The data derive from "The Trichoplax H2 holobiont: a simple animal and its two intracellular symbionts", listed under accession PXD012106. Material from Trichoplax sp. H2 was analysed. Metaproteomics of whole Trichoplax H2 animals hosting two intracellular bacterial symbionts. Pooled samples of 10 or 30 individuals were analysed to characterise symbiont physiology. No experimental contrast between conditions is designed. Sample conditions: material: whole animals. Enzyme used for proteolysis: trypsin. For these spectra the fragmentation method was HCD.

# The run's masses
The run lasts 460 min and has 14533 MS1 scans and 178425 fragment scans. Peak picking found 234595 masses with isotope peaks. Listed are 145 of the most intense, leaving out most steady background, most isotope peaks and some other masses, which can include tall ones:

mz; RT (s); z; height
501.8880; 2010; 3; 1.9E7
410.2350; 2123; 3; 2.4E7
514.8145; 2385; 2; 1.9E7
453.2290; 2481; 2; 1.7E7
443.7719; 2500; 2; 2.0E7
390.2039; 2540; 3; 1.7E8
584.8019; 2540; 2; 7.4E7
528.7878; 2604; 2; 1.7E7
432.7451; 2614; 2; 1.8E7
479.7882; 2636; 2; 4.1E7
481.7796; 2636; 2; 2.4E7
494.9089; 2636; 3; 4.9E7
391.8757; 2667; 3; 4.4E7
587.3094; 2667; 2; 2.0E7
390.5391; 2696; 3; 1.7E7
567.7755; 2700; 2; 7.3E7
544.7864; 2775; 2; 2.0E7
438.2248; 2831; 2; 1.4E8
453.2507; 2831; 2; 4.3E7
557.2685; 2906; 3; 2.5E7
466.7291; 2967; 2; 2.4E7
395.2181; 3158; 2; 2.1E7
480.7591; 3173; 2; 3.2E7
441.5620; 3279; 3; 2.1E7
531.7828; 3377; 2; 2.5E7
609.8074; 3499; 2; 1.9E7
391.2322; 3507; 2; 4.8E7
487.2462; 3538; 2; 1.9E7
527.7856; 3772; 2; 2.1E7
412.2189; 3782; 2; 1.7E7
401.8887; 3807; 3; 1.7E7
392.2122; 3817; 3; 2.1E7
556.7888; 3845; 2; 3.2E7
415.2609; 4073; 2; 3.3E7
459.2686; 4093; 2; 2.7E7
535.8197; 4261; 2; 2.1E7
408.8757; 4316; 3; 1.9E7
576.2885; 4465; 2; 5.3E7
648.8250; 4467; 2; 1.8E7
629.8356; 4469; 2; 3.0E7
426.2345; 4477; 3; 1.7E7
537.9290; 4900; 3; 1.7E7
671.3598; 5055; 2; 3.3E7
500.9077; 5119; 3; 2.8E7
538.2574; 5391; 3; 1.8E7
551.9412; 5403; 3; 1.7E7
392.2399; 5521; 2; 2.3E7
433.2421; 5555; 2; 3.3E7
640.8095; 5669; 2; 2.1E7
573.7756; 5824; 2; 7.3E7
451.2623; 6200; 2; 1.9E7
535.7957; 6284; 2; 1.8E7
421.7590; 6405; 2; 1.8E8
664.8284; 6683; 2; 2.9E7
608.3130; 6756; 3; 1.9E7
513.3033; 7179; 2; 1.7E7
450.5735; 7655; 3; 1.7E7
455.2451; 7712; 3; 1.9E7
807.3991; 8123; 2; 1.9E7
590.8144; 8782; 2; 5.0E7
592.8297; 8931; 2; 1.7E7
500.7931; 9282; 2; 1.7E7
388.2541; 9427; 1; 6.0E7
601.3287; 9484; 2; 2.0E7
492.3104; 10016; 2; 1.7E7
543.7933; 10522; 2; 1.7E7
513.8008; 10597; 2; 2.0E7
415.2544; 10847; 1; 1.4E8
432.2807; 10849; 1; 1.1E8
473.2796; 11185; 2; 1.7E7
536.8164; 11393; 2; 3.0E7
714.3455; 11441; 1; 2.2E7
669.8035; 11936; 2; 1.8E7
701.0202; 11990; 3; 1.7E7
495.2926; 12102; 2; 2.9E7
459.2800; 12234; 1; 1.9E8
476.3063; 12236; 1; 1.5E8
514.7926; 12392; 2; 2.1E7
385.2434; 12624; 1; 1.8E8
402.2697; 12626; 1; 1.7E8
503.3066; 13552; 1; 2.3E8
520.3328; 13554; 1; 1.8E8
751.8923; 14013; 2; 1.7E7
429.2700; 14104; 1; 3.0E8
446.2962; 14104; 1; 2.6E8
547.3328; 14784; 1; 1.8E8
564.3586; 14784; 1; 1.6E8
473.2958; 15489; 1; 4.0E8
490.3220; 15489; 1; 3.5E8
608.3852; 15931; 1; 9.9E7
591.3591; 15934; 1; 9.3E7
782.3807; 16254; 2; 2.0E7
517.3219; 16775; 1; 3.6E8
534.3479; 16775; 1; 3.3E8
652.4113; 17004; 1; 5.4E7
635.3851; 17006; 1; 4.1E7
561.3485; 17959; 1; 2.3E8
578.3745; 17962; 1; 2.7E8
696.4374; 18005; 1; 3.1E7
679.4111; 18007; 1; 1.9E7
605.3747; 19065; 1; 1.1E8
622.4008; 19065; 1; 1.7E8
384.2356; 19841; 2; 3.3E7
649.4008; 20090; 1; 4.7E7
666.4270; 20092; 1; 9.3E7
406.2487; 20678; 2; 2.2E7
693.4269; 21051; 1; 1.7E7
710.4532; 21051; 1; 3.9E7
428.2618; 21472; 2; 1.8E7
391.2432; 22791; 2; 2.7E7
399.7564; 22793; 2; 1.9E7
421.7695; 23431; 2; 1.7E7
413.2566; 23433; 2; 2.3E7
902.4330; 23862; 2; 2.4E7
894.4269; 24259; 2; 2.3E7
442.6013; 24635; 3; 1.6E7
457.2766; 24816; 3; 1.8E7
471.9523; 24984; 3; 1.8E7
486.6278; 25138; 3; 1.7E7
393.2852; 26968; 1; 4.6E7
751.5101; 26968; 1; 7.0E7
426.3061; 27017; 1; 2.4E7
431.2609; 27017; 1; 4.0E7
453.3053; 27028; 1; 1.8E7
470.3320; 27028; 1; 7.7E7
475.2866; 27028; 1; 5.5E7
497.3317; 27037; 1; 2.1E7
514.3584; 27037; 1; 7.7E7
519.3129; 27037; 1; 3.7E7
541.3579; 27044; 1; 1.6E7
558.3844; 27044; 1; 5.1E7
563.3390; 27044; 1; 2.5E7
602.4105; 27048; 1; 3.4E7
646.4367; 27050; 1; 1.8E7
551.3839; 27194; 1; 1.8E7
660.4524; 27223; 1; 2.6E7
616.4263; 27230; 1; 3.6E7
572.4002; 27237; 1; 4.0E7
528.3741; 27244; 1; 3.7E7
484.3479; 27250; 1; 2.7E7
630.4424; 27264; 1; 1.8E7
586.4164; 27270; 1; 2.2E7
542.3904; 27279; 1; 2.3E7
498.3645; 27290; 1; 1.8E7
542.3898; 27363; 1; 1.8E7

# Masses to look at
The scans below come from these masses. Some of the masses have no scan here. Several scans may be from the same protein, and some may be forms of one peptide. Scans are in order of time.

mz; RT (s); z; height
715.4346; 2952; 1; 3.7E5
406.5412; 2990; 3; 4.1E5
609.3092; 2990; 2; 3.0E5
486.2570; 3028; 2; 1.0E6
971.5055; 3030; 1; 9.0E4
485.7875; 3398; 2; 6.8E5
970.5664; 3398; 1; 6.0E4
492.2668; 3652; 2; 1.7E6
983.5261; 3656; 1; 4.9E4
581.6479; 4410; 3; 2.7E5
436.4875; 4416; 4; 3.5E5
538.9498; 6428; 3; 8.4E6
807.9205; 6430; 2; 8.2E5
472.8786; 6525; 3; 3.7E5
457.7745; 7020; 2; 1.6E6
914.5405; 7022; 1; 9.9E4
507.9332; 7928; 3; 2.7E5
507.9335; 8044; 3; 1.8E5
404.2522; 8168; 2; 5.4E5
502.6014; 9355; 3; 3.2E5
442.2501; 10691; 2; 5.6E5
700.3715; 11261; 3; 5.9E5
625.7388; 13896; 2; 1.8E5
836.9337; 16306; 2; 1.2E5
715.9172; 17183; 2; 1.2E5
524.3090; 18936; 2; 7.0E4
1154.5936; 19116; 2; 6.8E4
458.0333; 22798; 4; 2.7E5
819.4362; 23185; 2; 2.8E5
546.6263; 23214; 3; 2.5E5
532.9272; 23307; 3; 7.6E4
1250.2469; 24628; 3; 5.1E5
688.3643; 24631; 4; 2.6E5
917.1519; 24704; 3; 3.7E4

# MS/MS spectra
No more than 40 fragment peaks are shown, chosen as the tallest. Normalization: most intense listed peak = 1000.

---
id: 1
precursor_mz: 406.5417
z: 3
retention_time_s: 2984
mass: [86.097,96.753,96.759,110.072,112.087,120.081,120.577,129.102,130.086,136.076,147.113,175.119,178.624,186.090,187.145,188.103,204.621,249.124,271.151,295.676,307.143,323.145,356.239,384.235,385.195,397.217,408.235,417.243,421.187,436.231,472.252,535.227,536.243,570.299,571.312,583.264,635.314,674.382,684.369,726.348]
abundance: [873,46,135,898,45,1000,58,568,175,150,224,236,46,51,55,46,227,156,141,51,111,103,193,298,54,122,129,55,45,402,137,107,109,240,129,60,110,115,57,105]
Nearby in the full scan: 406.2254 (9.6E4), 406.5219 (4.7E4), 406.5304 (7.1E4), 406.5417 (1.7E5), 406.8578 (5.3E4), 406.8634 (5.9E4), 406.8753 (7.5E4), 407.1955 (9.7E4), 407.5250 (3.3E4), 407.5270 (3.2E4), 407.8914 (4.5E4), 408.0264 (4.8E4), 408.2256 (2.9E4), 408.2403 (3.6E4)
Proposed peptide: RNIADLNNC[+57.0215]K 0.99
Fragment annotation: Imm-L/I at 86.10; Imm-R-17 at 112.09; y1-18 at 129.10; y1-17 at 130.09; y1 at 147.11; b2 at 271.15; y2 at 307.14; a3 at 356.24; b3 at 384.24; y3 at 421.19; y4 at 535.23; b5 at 570.30

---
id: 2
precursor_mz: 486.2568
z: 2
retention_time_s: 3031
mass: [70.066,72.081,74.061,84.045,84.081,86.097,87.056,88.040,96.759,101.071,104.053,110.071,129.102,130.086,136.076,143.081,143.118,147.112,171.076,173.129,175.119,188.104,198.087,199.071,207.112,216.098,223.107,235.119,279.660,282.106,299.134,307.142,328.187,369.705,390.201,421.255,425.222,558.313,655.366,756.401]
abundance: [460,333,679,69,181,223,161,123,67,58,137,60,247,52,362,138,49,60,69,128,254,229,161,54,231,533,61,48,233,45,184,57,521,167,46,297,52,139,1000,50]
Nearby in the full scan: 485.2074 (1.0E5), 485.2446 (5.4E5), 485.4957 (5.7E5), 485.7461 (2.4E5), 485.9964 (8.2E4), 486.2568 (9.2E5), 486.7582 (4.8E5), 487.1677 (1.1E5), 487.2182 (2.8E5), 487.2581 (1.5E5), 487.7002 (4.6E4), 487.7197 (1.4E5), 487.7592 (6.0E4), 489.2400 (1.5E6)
Proposed peptide: NTTPHFVR 0.99
Fragment annotation: Imm-P at 70.07; Imm-V at 72.08; Imm-T at 74.06; a1 at 87.06; Imm-H at 110.07; y1 at 175.12; a2 at 188.10; b2-18 at 198.09; b2-17 at 199.07; b2 at 216.10; PH internal at 235.12; y4^2 at 279.66; b3-18 at 299.13; y5^2 at 328.19; y6-18^2 at 369.71; y3 at 421.26; y4 at 558.31; y5 at 655.37

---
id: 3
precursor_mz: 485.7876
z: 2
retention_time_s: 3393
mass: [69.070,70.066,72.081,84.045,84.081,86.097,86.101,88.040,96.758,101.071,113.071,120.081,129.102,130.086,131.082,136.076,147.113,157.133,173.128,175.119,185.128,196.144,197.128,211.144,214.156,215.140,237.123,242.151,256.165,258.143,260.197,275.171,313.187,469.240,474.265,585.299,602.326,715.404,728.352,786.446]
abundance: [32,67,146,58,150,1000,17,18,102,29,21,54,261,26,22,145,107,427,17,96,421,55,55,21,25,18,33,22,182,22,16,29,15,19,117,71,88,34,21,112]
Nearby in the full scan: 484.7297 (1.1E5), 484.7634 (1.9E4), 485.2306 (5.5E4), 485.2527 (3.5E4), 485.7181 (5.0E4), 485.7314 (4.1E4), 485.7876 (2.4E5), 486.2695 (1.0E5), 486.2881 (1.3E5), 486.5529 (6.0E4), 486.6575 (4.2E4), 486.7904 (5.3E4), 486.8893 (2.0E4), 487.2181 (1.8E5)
Proposed peptide: IAALQAQQK 0.99
Fragment annotation: Imm-Q-17 at 84.05; Imm-K-17 at 84.08; Imm-L/I at 86.10; Imm-Q at 101.07; y1-18 at 129.10; y1-17 at 130.09; y1 at 147.11; a2 at 157.13; b2 at 185.13; LQ-28 internal at 214.16; LQ internal at 242.15; b3 at 256.17; y2-17 at 258.14; y2 at 275.17; ALQ internal at 313.19; y4 at 474.27; y5-17 at 585.30; y5 at 602.33; y6 at 715.40; y7 at 786.45

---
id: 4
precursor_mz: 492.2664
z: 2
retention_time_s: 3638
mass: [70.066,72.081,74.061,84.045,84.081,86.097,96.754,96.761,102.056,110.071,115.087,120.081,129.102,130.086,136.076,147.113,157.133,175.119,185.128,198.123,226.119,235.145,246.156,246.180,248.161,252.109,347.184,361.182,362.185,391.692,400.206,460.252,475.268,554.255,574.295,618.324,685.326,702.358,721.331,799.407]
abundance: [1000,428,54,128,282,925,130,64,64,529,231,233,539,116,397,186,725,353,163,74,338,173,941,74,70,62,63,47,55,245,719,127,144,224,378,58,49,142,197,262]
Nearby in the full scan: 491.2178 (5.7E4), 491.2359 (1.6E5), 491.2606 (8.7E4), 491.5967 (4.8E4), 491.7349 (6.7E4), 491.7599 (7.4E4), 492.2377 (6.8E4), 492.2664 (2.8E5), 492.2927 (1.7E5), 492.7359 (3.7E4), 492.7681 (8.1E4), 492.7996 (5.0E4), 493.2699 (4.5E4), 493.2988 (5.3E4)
Proposed peptide: AIPQNVDAR 0.99
Fragment annotation: Imm-P at 70.07; Imm-V at 72.08; Imm-Q-17 at 84.05; Imm-L/I at 86.10; a2 at 157.13; y1 at 175.12; b2 at 185.13; PQ-28 internal at 198.12; PQ internal at 226.12; y2 at 246.16; y3 at 361.18; y7-17^2 at 391.69; y7^2 at 400.21; y4 at 460.25; PQNVD internal at 554.26; y5 at 574.30; y6-17 at 685.33; y6 at 702.36; y7 at 799.41

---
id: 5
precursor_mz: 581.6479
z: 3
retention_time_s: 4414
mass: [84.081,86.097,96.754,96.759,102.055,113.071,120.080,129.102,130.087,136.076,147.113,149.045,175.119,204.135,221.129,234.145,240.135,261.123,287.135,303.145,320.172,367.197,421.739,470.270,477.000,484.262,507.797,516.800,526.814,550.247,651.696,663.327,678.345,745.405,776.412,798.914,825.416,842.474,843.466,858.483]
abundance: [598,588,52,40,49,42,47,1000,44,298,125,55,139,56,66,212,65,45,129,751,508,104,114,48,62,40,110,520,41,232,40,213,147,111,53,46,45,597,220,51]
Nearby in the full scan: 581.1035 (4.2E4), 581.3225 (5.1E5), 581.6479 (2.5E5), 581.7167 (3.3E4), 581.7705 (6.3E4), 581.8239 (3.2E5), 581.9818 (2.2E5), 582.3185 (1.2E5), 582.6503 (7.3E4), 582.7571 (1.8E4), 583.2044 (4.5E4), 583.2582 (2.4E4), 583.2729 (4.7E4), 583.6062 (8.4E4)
Proposed peptide: KEGAKPGGELILGGSDSK 0.90
Fragment annotation: Imm-K-17 at 84.08; Imm-L/I at 86.10; Imm-E at 102.06; y1-18 at 129.10; y1-17 at 130.09; y1 at 147.11; y2 at 234.15; b2-18 at 240.14; b10^2 at 484.26; y6 at 550.25; y7 at 663.33; y8 at 776.41; b17^2 at 798.91

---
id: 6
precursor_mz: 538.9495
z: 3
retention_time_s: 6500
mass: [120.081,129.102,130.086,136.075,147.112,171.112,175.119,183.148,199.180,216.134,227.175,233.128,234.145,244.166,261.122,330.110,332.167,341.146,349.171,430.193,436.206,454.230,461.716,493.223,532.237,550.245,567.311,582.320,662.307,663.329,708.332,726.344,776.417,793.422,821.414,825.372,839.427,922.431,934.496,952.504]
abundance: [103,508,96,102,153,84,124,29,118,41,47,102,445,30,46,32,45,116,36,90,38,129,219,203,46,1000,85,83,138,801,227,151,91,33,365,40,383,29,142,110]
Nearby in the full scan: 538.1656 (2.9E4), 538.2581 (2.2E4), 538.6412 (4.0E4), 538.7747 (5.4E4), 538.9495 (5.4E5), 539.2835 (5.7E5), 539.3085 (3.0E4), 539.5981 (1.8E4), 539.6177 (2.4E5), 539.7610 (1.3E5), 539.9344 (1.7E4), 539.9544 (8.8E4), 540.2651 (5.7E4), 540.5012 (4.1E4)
Against scan 5, the neutral mass is about 128.10 Da lighter. Recurring here: scan 5's y1, y2, y6, y7 and y8.
Proposed peptide: EGAKPGGELILGGSDSK 0.99
Fragment annotation: y1-18 at 129.10; y1-17 at 130.09; y1 at 147.11; LG internal at 171.11; LI-28 internal at 199.18; y2-18 at 216.13; LI internal at 227.18; b5-18^2 at 233.13; y2 at 234.15; y7^2 at 332.17; PGGE internal at 341.15; y3 at 349.17; y4 at 436.21; PGGEL internal at 454.23; y5 at 493.22; y6-18 at 532.24; y6 at 550.25; PGGELI internal at 567.31; y7 at 663.33; b8-18 at 708.33; b8 at 726.34; y8 at 776.42; b9-18 at 821.41; b9 at 839.43; b10-18 at 934.50; b10 at 952.50

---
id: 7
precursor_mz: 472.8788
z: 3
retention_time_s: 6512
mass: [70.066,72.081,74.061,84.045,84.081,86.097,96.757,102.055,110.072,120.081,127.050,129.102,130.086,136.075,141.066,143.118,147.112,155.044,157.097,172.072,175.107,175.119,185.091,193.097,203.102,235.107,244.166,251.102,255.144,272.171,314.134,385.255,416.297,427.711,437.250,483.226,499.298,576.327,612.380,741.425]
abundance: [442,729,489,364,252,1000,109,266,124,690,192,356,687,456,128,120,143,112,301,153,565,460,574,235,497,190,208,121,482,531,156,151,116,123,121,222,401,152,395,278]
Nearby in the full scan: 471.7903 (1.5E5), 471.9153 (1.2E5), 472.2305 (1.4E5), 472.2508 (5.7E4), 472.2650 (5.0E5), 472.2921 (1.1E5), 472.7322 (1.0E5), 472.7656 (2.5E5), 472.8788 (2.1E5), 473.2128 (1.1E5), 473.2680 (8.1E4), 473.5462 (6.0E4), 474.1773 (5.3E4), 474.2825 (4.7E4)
Proposed peptide: GNDFEDYC[+57.0215]LKR 0.99
Fragment annotation: Imm-E-18 at 84.05; Imm-K-17 at 84.08; Imm-L/I at 86.10; Imm-E at 102.06; Imm-F at 120.08; Imm-Y at 136.08; b2-17 at 155.04; b2 at 172.07; y1 at 175.12; y3 at 416.30; y6^2 at 427.71; y7-18^2 at 483.23; y4 at 576.33
Probable second peptide in the scan: TTEINIPR/2 at m/z 472.27, with b2 at 203.10; y2 at 272.17; y3 at 385.26; y4 at 499.30; y5 at 612.38; y6 at 741.43

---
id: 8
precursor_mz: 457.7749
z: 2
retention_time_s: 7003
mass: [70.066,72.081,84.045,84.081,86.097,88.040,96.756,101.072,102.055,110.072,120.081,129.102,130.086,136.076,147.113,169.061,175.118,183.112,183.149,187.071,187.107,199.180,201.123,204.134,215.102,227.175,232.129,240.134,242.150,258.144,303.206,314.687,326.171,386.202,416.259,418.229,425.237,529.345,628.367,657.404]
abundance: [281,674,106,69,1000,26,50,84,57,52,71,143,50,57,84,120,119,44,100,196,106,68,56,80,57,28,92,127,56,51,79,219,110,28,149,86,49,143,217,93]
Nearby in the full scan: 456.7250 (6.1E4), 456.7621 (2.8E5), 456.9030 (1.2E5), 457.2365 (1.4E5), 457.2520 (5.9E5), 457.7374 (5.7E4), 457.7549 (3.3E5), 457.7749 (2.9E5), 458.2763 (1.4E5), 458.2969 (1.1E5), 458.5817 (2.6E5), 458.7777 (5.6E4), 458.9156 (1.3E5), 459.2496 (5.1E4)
Proposed peptide: SGLQIIQR 0.99
Fragment annotation: Imm-Q-17 at 84.05; Imm-L/I at 86.10; Imm-Q at 101.07; y1 at 175.12; b3-18 at 240.13; b3 at 258.14; b4 at 386.20; y3 at 416.26; y4 at 529.35; y5 at 657.40

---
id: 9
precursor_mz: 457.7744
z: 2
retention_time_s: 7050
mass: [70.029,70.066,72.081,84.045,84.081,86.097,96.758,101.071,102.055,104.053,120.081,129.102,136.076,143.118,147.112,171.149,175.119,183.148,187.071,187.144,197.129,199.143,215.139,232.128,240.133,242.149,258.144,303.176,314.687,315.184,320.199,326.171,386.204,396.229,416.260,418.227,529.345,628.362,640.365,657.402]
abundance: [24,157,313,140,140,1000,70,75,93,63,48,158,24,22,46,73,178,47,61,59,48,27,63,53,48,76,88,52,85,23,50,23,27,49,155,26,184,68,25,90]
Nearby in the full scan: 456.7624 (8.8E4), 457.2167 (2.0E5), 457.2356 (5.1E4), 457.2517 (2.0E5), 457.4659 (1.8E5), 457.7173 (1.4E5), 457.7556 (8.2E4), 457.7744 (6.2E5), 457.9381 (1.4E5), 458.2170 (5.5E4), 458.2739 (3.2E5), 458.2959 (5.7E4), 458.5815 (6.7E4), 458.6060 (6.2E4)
Same precursor as scan 8. Recurring here: scan 8's b3, b4, y1, y3, y4 and y5.
Proposed peptide: SGLQIIQR 0.99
Fragment annotation: Imm-Q-17 at 84.05; Imm-L/I at 86.10; Imm-Q at 101.07; y1 at 175.12; b3-18 at 240.13; LQ internal at 242.15; b3 at 258.14; y2 at 303.18; b4 at 386.20; y3 at 416.26; y4 at 529.35; y5 at 657.40

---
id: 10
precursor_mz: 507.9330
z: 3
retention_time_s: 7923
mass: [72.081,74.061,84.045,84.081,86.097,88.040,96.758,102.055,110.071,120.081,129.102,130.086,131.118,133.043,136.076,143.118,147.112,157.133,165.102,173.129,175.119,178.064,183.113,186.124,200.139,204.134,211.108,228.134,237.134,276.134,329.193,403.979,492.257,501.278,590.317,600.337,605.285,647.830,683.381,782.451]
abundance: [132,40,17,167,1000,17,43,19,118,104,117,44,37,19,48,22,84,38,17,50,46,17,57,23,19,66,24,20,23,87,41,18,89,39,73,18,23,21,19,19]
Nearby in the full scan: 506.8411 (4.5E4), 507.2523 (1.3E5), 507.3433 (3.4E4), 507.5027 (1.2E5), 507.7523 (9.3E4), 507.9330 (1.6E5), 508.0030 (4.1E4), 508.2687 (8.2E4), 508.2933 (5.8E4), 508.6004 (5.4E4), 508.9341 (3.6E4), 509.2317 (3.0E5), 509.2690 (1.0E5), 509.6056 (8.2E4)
Proposed peptide: LNDPVHVM[+15.9949]VATPGR 0.99
Fragment annotation: Imm-V at 72.08; Imm-T at 74.06; Imm-L/I at 86.10; Imm-D at 88.04; Imm-H at 110.07; y3^2 at 165.10; y1 at 175.12; a2 at 200.14; b2-17 at 211.11; b2 at 228.13; VH internal at 237.13; y3 at 329.19; y9^2 at 492.26; y5 at 501.28; y11^2 at 590.32; y12^2 at 647.83; y7-64 at 683.38; y8-64 at 782.45

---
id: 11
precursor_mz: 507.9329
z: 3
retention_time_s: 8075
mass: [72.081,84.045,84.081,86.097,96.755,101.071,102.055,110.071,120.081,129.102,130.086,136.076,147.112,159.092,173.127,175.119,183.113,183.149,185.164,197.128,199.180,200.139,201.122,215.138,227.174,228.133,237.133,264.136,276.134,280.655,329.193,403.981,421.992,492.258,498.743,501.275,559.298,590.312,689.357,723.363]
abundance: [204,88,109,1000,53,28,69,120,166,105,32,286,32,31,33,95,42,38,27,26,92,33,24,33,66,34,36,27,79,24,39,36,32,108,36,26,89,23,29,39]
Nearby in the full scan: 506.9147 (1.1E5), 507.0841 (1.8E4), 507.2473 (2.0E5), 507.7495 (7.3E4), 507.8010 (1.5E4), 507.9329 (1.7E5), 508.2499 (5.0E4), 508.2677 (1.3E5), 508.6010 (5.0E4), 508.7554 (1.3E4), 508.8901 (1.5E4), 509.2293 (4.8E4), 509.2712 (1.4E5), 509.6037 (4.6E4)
The same precursor as scan 10, but 3 min later. Recurring here: scan 10's b2, y1, y3, y5, y9^2 and y11^2.
Proposed peptide: LNDPVHVM[+15.9949]VATPGR 0.90
Fragment annotation: Imm-V at 72.08; Imm-L/I at 86.10; Imm-H at 110.07; y1 at 175.12; PV internal at 197.13; a2 at 200.14; b2 at 228.13; VH internal at 237.13; y3 at 329.19; y9^2 at 492.26; y5 at 501.28; y11^2 at 590.31

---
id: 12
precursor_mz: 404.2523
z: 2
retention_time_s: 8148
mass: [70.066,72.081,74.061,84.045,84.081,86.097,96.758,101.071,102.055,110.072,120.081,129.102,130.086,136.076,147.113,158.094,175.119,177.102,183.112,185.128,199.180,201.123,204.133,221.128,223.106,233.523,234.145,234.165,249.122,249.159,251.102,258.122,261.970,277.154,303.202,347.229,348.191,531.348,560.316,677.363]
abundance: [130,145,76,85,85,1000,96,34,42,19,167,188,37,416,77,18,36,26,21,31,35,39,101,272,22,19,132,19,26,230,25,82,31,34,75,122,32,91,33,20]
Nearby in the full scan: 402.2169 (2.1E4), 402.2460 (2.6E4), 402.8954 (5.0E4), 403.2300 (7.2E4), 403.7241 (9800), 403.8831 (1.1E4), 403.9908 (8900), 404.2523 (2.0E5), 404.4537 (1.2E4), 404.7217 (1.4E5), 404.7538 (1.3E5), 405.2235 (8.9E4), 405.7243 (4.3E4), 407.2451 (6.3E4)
Proposed peptide: LYAILSK 0.95
Fragment annotation: Imm-K-17 at 84.08; Imm-L/I at 86.10; y1-18 at 129.10; y1-17 at 130.09; Imm-Y at 136.08; y1 at 147.11; LS-18 internal at 183.11; AI internal at 185.13; LS internal at 201.12; y2 at 234.15; a2 at 249.16; b2 at 277.15; y3 at 347.23; b3 at 348.19; y5 at 531.35

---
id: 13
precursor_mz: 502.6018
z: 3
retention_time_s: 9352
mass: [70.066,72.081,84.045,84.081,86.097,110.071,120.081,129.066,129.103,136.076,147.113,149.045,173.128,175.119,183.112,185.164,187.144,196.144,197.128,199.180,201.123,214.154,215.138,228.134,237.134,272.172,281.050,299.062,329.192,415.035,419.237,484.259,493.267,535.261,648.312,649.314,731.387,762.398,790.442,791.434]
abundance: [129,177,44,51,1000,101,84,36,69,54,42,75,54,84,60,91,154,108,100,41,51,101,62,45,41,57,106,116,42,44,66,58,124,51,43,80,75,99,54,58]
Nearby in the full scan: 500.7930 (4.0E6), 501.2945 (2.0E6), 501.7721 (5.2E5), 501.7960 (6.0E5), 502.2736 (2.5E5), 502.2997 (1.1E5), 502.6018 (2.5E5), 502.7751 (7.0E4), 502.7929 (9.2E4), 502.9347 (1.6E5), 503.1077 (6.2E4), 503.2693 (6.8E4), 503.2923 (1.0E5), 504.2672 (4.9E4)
Compared with scan 11, the neutral mass is about 15.99 Da lighter. Shared peaks include that scan's b2, y1 and y3. Shifted by that mass, divided by the ion's charge: scan 11's y9^2 to 484.26.
Proposed peptide: LNDPVHVMVATPGR 0.90
Fragment annotation: Imm-P at 70.07; Imm-V at 72.08; Imm-L/I at 86.10; Imm-H at 110.07; y1 at 175.12; PV internal at 197.13; b2 at 228.13; VH internal at 237.13; y3 at 329.19; y9^2 at 484.26; y7 at 731.39

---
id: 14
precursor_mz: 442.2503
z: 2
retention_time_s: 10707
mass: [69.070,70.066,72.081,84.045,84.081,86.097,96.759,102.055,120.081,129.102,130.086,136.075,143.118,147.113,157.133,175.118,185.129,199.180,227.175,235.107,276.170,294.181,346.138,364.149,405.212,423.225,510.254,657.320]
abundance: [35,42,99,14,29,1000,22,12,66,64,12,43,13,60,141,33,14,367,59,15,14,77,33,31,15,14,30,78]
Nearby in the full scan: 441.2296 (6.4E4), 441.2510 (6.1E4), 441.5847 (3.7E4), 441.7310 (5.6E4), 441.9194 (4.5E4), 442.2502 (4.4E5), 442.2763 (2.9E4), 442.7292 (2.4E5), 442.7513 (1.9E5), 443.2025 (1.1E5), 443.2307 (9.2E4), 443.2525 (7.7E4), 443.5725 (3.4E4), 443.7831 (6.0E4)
Proposed peptide: IIFSEFK 0.99
Fragment annotation: Imm-E-18 at 84.05; Imm-K-17 at 84.08; Imm-L/I at 86.10; Imm-E at 102.06; Imm-F at 120.08; y1-18 at 129.10; y1-17 at 130.09; y1 at 147.11; a2 at 199.18; b2 at 227.18; FS internal at 235.11; y2-18 at 276.17; y2 at 294.18; FSE-18 internal at 346.14; FSE internal at 364.15; y3-18 at 405.21; y3 at 423.23; y4 at 510.25; y5 at 657.32

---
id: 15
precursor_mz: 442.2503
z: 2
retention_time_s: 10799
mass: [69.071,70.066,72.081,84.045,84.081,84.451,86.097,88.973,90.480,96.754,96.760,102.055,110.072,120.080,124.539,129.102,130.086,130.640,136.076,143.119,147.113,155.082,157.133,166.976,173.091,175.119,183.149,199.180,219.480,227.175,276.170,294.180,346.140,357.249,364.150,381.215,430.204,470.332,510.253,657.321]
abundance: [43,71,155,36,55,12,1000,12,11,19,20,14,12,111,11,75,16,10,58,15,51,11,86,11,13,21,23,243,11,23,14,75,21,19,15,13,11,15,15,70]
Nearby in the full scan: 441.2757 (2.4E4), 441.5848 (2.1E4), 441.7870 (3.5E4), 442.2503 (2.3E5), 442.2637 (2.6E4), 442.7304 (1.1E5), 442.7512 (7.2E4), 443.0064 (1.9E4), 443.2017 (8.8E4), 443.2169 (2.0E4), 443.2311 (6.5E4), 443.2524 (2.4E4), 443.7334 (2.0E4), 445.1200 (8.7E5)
The same precursor as scan 14, but 2 min later. Recurring here: scan 14's b2, y1, y2, y4 and y5.
Proposed peptide: IIFSEFK 0.95
Fragment annotation: Imm-E-18 at 84.05; Imm-K-17 at 84.08; Imm-L/I at 86.10; Imm-E at 102.06; Imm-F at 120.08; y1-18 at 129.10; y1-17 at 130.09; y1 at 147.11; a2 at 199.18; b2 at 227.18; y2-18 at 276.17; y2 at 294.18; FSE-18 internal at 346.14; FSE internal at 364.15; y4 at 510.25; y5 at 657.32

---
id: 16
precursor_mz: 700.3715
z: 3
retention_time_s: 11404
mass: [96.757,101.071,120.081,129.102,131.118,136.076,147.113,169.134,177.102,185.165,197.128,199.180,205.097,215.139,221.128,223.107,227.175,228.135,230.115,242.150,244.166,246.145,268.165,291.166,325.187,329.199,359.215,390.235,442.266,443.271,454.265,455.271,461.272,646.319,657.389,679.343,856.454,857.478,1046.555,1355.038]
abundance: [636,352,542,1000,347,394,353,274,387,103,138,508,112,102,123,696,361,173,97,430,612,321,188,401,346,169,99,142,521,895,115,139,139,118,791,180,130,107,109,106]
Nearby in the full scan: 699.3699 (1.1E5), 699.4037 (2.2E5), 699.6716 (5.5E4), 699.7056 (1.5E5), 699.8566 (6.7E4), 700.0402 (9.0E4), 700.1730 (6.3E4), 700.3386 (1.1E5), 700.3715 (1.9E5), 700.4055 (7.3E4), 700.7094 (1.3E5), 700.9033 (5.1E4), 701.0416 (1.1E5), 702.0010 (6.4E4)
Proposed peptide: GFEKPSPIQEESIPVAVSGK 0.90
Fragment annotation: Imm-Q at 101.07; Imm-F at 120.08; y1-18 at 129.10; y1 at 147.11; a2 at 177.10; b2 at 205.10; b4-17^2 at 223.11; PVA internal at 268.17; y3 at 291.17; y7^2 at 329.20; y4 at 390.24; PVAVS internal at 454.27; y5 at 461.27; b6 at 646.32; y7 at 657.39; b8 at 856.45

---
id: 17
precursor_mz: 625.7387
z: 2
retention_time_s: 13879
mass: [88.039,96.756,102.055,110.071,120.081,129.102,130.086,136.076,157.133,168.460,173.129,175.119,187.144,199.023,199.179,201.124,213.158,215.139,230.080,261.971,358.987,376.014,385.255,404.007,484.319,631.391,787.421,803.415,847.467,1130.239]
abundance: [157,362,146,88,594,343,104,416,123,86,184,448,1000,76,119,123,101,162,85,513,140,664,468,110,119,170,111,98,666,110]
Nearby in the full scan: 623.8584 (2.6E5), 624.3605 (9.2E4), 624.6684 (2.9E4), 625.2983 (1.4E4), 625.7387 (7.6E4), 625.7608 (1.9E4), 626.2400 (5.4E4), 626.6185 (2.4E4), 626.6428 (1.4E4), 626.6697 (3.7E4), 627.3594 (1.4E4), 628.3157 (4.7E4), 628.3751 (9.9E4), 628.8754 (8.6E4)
Proposed peptide: no peptide assigned

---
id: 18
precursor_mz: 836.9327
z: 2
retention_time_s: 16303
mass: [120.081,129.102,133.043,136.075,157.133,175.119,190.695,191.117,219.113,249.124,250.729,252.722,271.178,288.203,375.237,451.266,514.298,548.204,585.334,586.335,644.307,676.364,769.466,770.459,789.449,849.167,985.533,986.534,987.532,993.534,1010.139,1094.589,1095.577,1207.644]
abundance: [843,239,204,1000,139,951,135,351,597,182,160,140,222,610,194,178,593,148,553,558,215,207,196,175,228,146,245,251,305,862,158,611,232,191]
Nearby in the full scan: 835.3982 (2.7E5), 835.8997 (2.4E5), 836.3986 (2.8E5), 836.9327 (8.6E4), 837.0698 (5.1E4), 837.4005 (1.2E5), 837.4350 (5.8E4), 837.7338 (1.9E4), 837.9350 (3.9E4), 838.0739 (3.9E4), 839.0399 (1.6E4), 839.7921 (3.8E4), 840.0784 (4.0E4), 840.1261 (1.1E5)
Proposed peptide: YGTGSLTGFLSVDTVR 0.90
Fragment annotation: Imm-F at 120.08; Imm-Y at 136.08; y1 at 175.12; y3 at 375.24; y6 at 676.36; y7 at 789.45; y9 at 993.53; y10 at 1094.59

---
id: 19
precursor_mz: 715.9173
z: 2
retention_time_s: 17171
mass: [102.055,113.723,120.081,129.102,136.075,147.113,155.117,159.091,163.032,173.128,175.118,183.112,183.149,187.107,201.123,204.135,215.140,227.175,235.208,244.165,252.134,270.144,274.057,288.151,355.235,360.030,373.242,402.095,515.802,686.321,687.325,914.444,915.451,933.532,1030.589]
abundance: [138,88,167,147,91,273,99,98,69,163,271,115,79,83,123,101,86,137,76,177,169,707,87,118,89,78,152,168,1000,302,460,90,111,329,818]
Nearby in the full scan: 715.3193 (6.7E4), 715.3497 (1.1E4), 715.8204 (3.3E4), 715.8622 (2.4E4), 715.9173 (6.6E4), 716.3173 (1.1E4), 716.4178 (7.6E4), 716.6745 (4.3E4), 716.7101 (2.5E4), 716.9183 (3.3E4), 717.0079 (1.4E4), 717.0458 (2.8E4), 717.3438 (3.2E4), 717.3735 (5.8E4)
Proposed peptide: ISSLPPITFTLGGK 0.90
Fragment annotation: Imm-F at 120.08; y1-18 at 129.10; y1 at 147.11; a2 at 173.13; b2-18 at 183.11; y2-17 at 187.11; b2 at 201.12; y2 at 204.14; IT internal at 215.14; b3-18 at 270.14; b3 at 288.15; y10^2 at 515.80; y9 at 933.53; y10 at 1030.59

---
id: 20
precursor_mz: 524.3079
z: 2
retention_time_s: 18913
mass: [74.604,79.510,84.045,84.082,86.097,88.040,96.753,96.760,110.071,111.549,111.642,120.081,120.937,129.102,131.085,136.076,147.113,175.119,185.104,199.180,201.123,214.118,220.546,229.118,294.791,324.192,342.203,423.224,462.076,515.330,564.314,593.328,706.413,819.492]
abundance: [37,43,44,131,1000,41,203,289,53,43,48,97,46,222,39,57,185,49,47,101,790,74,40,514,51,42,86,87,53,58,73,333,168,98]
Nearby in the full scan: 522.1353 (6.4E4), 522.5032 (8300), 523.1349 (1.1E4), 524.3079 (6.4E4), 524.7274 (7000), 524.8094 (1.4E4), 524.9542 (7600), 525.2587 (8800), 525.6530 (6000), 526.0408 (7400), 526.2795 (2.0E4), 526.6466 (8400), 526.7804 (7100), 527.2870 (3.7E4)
Proposed peptide: DLLIGIFEK 0.99
Fragment annotation: Imm-E-18 at 84.05; Imm-K-17 at 84.08; Imm-L/I at 86.10; a1 at 88.04; Imm-F at 120.08; y1-18 at 129.10; y1 at 147.11; a2 at 201.12; b2 at 229.12; b3-18 at 324.19; b3 at 342.20; y3 at 423.22; y5 at 593.33; y6 at 706.41; y7 at 819.49

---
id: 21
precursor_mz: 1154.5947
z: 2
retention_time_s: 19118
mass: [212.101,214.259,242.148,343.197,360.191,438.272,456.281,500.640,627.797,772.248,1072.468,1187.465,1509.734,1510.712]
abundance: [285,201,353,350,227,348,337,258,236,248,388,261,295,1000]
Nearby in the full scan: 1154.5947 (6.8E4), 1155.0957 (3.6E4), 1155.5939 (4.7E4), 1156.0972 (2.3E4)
Proposed peptide: IQTLIGATPLLN[+0.9840]GEYTIDC[+57.0215]SK 0.90
Fragment annotation: b2 at 242.15; b3 at 343.20; b4-18 at 438.27; b4 at 456.28; y9 at 1072.47; y10 at 1187.47; y13 at 1510.71

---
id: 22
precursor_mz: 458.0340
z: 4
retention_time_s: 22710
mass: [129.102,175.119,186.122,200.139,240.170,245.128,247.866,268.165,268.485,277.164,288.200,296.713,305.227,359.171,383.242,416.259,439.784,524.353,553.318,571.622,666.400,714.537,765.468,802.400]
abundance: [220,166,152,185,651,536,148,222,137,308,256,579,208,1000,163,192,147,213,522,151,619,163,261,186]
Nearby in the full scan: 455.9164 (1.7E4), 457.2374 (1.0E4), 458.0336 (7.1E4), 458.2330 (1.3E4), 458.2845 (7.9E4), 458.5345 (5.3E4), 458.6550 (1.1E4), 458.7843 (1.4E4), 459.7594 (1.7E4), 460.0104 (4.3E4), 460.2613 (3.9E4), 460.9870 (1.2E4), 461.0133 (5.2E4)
Proposed peptide: KKPGIIEANLVLHQLR 0.99
Fragment annotation: b2^2 at 129.10; y1 at 175.12; b2-17 at 240.17; PGI internal at 268.17; y4^2 at 277.16; y2 at 288.20; y6^2 at 383.24; y3 at 416.26; y7^2 at 439.78; b5 at 524.35; y4 at 553.32; y5 at 666.40; y6 at 765.47

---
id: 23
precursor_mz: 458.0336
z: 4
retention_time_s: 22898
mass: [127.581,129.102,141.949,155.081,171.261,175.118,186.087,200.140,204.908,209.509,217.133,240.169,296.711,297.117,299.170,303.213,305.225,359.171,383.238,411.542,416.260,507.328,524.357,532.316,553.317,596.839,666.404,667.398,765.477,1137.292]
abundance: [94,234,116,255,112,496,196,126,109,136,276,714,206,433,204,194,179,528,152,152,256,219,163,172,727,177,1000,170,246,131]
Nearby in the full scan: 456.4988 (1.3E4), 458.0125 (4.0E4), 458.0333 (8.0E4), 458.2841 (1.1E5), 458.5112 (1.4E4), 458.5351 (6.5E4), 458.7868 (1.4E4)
Same precursor as scan 22, but 3 min later. The peaks in common include that scan's b2^2, b5, y1, y3, y4, y5, y6 and y6^2.
Proposed peptide: KKPGIIEANLVLHQLR 0.99
Fragment annotation: b2^2 at 129.10; PG internal at 155.08; y1 at 175.12; AN internal at 186.09; b2-17 at 240.17; ANL internal at 299.17; y6^2 at 383.24; y3 at 416.26; b5-17 at 507.33; b5 at 524.36; y9^2 at 532.32; y4 at 553.32; y10^2 at 596.84; y5 at 666.40; y6 at 765.48

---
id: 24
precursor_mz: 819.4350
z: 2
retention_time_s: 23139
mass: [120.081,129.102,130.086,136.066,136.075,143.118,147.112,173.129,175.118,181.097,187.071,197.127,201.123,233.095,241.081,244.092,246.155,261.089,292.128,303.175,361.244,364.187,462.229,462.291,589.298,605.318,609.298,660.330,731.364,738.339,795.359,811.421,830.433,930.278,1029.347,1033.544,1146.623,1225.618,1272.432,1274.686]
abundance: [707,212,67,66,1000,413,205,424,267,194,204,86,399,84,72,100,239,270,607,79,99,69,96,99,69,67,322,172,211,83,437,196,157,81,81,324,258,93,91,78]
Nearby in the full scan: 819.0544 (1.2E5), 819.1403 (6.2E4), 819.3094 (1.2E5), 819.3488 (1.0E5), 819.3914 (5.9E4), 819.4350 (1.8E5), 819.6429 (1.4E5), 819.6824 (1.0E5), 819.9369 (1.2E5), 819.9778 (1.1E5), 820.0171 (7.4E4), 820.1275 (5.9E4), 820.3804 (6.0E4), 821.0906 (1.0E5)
Proposed peptide: SLYQIEEELATTIK 0.99
Fragment annotation: y1-18 at 129.10; y1-17 at 130.09; Imm-Y at 136.08; y1 at 147.11; a2 at 173.13; b2 at 201.12; y3 at 361.24; b3 at 364.19; y4 at 462.29; b5 at 605.32; y9 at 1033.54; y10 at 1146.62; y11 at 1274.69

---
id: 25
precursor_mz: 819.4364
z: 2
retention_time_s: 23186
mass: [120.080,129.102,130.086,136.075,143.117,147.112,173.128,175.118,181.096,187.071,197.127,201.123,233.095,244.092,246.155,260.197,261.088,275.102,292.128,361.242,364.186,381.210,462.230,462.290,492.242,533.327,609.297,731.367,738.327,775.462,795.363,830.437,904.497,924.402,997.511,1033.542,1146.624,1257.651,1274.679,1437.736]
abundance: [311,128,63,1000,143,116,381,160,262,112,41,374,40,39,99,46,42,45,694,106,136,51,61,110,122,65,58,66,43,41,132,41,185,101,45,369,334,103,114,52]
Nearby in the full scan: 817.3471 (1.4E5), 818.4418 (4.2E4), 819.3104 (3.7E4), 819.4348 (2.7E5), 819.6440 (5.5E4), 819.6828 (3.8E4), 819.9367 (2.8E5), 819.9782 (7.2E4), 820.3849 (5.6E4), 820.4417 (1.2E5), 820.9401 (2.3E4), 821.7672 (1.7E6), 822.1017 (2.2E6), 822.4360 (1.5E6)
The same precursor as scan 24. Recurring here: that scan's b2, b3, y1, y3, y4, y9, y10 and y11.
Proposed peptide: SLYQIEEELATTIK 0.99
Fragment annotation: y1-18 at 129.10; y1-17 at 130.09; Imm-Y at 136.08; y1 at 147.11; a2 at 173.13; b2 at 201.12; y2 at 260.20; YQ internal at 292.13; y3 at 361.24; b3 at 364.19; y4 at 462.29; b4 at 492.24; y5 at 533.33; y7 at 775.46; y8 at 904.50; y9 at 1033.54; y10 at 1146.62; y11-17 at 1257.65; y11 at 1274.68; y12 at 1437.74

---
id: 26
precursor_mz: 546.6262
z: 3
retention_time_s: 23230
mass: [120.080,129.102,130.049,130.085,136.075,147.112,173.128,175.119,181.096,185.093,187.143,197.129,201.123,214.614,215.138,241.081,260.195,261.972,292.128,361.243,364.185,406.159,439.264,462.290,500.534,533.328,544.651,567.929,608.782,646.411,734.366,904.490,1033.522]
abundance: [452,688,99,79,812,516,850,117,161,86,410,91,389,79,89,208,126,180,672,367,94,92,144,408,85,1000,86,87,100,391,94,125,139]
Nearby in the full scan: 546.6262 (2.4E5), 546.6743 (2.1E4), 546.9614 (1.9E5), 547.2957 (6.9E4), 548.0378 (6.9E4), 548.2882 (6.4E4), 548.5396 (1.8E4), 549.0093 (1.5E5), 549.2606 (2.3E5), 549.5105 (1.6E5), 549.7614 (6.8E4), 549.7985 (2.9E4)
The same neutral mass as scan 24, in a different charge state, but 2 min later. Shared peaks include that scan's b2, b3, y1, y3 and y4.
Proposed peptide: SLYQIEEELATTIK 0.99
Fragment annotation: y1-18 at 129.10; y1-17 at 130.09; Imm-Y at 136.08; y1 at 147.11; a2 at 173.13; TI-28 internal at 187.14; TI-18 internal at 197.13; b2 at 201.12; TI internal at 215.14; y2 at 260.20; YQ internal at 292.13; y3 at 361.24; b3 at 364.19; y4 at 462.29; y5 at 533.33; y6 at 646.41; b6 at 734.37; y8 at 904.49

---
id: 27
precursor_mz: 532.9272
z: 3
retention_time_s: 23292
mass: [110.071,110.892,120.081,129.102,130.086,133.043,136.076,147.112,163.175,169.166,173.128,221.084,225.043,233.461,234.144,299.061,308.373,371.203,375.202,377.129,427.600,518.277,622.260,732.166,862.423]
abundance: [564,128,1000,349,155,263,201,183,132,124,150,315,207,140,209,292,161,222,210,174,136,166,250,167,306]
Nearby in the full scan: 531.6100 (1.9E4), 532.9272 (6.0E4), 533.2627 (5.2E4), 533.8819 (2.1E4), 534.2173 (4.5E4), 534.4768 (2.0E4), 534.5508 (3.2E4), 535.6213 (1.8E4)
Proposed peptide: C[+57.0215]SFLNIAC[+57.0215]LFHSK 0.99
Fragment annotation: Imm-H at 110.07; Imm-F at 120.08; y1-18 at 129.10; y1-17 at 130.09; a1 at 133.04; y1 at 147.11; y2 at 234.14; y3 at 371.20; FLN internal at 375.20; b3-18 at 377.13; y4 at 518.28; b5 at 622.26; y7 at 862.42

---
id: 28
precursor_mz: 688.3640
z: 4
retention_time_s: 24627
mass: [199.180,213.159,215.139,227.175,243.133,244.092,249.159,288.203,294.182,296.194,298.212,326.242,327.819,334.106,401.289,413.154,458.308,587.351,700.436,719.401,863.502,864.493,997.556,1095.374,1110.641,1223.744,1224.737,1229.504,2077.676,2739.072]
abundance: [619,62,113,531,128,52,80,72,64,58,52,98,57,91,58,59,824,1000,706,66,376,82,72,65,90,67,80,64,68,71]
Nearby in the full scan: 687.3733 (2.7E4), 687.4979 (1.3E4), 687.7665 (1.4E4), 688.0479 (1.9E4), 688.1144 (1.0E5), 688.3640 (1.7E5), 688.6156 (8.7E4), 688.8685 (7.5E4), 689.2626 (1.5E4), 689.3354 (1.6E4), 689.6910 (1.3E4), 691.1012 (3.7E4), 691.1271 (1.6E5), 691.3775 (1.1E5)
Proposed peptide: LLVLDEADKLLSMDSNEYLEGLIR selected as M+1 0.90
Fragment annotation: a2 at 199.18; LV internal at 213.16; LE-28 internal at 215.14; b2 at 227.18; LE internal at 243.13; NE internal at 244.09; y2 at 288.20; y5^2 at 294.18; b3 at 326.24; SMD internal at 334.11; y3 at 401.29; y4 at 458.31; y5 at 587.35; y6 at 700.44; y7 at 863.50; b9 at 997.56; b10 at 1110.64

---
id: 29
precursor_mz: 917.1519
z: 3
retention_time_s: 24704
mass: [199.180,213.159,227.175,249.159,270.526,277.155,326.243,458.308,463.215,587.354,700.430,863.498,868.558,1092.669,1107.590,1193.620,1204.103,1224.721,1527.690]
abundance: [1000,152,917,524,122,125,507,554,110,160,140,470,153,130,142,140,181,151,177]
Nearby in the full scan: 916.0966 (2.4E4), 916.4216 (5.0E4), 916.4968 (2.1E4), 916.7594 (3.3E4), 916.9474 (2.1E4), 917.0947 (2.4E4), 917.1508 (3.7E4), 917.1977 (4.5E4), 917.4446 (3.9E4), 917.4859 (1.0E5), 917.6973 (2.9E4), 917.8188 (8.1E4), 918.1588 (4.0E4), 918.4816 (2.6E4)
Proposed peptide: LLVLDEADKLLSMDSNEYLEGLIR 0.90
Fragment annotation: a2 at 199.18; LV internal at 213.16; b2 at 227.18; YL-28 internal at 249.16; YL internal at 277.16; b3 at 326.24; y4 at 458.31; YLEG internal at 463.22; y5 at 587.35; y6 at 700.43; y7 at 863.50; y10 at 1193.62; y21-17^2 at 1204.10

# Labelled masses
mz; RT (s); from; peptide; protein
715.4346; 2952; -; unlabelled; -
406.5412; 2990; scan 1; RNIADLNNC[+57.0215]K; RNA helicase (B3RIJ4)
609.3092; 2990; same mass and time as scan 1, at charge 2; RNIADLNNC[+57.0215]K; RNA helicase (B3RIJ4)
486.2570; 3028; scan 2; NTTPHFVR; Myosin motor domain-containing protein (B3RQ46)
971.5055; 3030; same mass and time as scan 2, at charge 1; NTTPHFVR; Myosin motor domain-containing protein (B3RQ46)
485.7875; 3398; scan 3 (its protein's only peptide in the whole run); IAALQAQQK; RRM domain-containing protein (B3RJ64) (rests on one peptide)
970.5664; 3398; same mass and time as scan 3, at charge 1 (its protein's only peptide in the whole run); IAALQAQQK; RRM domain-containing protein (B3RJ64) (rests on one peptide)
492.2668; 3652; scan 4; AIPQNVDAR; RNA helicase (B3RIJ4)
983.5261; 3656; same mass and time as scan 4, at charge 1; AIPQNVDAR; RNA helicase (B3RIJ4)
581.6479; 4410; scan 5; KEGAKPGGELILGGSDSK; Peptidase A1 domain-containing protein (B3RJC6)
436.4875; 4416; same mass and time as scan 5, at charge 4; KEGAKPGGELILGGSDSK; Peptidase A1 domain-containing protein (B3RJC6)
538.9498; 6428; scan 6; EGAKPGGELILGGSDSK; Peptidase A1 domain-containing protein (B3RJC6)
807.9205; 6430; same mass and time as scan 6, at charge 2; EGAKPGGELILGGSDSK; Peptidase A1 domain-containing protein (B3RJC6)
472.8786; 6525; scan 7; GNDFEDYC[+57.0215]LKR; RNA helicase (B3RIJ4)
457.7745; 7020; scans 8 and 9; SGLQIIQR; Myosin motor domain-containing protein (B3RQ46)
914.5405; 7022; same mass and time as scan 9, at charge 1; SGLQIIQR; Myosin motor domain-containing protein (B3RQ46)
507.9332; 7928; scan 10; LNDPVHVM[+15.9949]VATPGR; RNA helicase (B3RIJ4)
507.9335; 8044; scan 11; LNDPVHVM[+15.9949]VATPGR; RNA helicase (B3RIJ4)
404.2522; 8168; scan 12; LYAILSK; Myosin motor domain-containing protein (B3RQ46)
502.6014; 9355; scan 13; LNDPVHVMVATPGR; RNA helicase (B3RIJ4)
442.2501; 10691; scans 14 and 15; IIFSEFK; Myosin motor domain-containing protein (B3RQ46)
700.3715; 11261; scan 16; GFEKPSPIQEESIPVAVSGK; RNA helicase (B3RIJ4)
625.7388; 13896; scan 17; unlabelled; -
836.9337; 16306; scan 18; YGTGSLTGFLSVDTVR; Peptidase A1 domain-containing protein (B3RJC6)
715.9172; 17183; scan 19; ISSLPPITFTLGGK; Peptidase A1 domain-containing protein (B3RJC6)
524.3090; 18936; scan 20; DLLIGIFEK; RNA helicase (B3RIJ4)
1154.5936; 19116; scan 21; IQTLIGATPLLN[+0.9840]GEYTIDC[+57.0215]SK; Peptidase A1 domain-containing protein (B3RJC6)
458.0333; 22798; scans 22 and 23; KKPGIIEANLVLHQLR; Myosin motor domain-containing protein (B3RQ46)
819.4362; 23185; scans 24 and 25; SLYQIEEELATTIK; RNA helicase (B3RIJ4)
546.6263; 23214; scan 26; SLYQIEEELATTIK; RNA helicase (B3RIJ4)
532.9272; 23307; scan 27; C[+57.0215]SFLNIAC[+57.0215]LFHSK; Peptidase A1 domain-containing protein (B3RJC6)
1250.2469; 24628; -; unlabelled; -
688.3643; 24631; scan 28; LLVLDEADKLLSMDSNEYLEGLIR selected as M+1; RNA helicase (B3RIJ4)
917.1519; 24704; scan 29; LLVLDEADKLLSMDSNEYLEGLIR; RNA helicase (B3RIJ4)

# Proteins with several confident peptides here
- Scans 1, 4, 7, 10, 11, 13, 16, 20, 24, 25, 26, 28 and 29: 8 peptides of RNA helicase (TRIADDRAFT_51339, B3RIJ4, Trichoplax adhaerens). These scans cover residues 50-89, 166-179, 186-219 and 385-407 of its 418 residues.
- Scans 2, 8, 9, 12, 14, 15, 22 and 23: 5 peptides of Myosin motor domain-containing protein (TRIADDRAFT_20764, B3RQ46, Trichoplax adhaerens). These scans cover residues 639-646, 654-669, 688-694, 756-762 and 784-791 of its 850 residues.
- Scans 5, 6, 18, 19, 21 and 27: 6 peptides of Peptidase A1 domain-containing protein (TRIADDRAFT_36909, B3RJC6, Trichoplax adhaerens). These scans cover residues 99-111, 131-146, 214-231 and 289-323 of its 389 residues.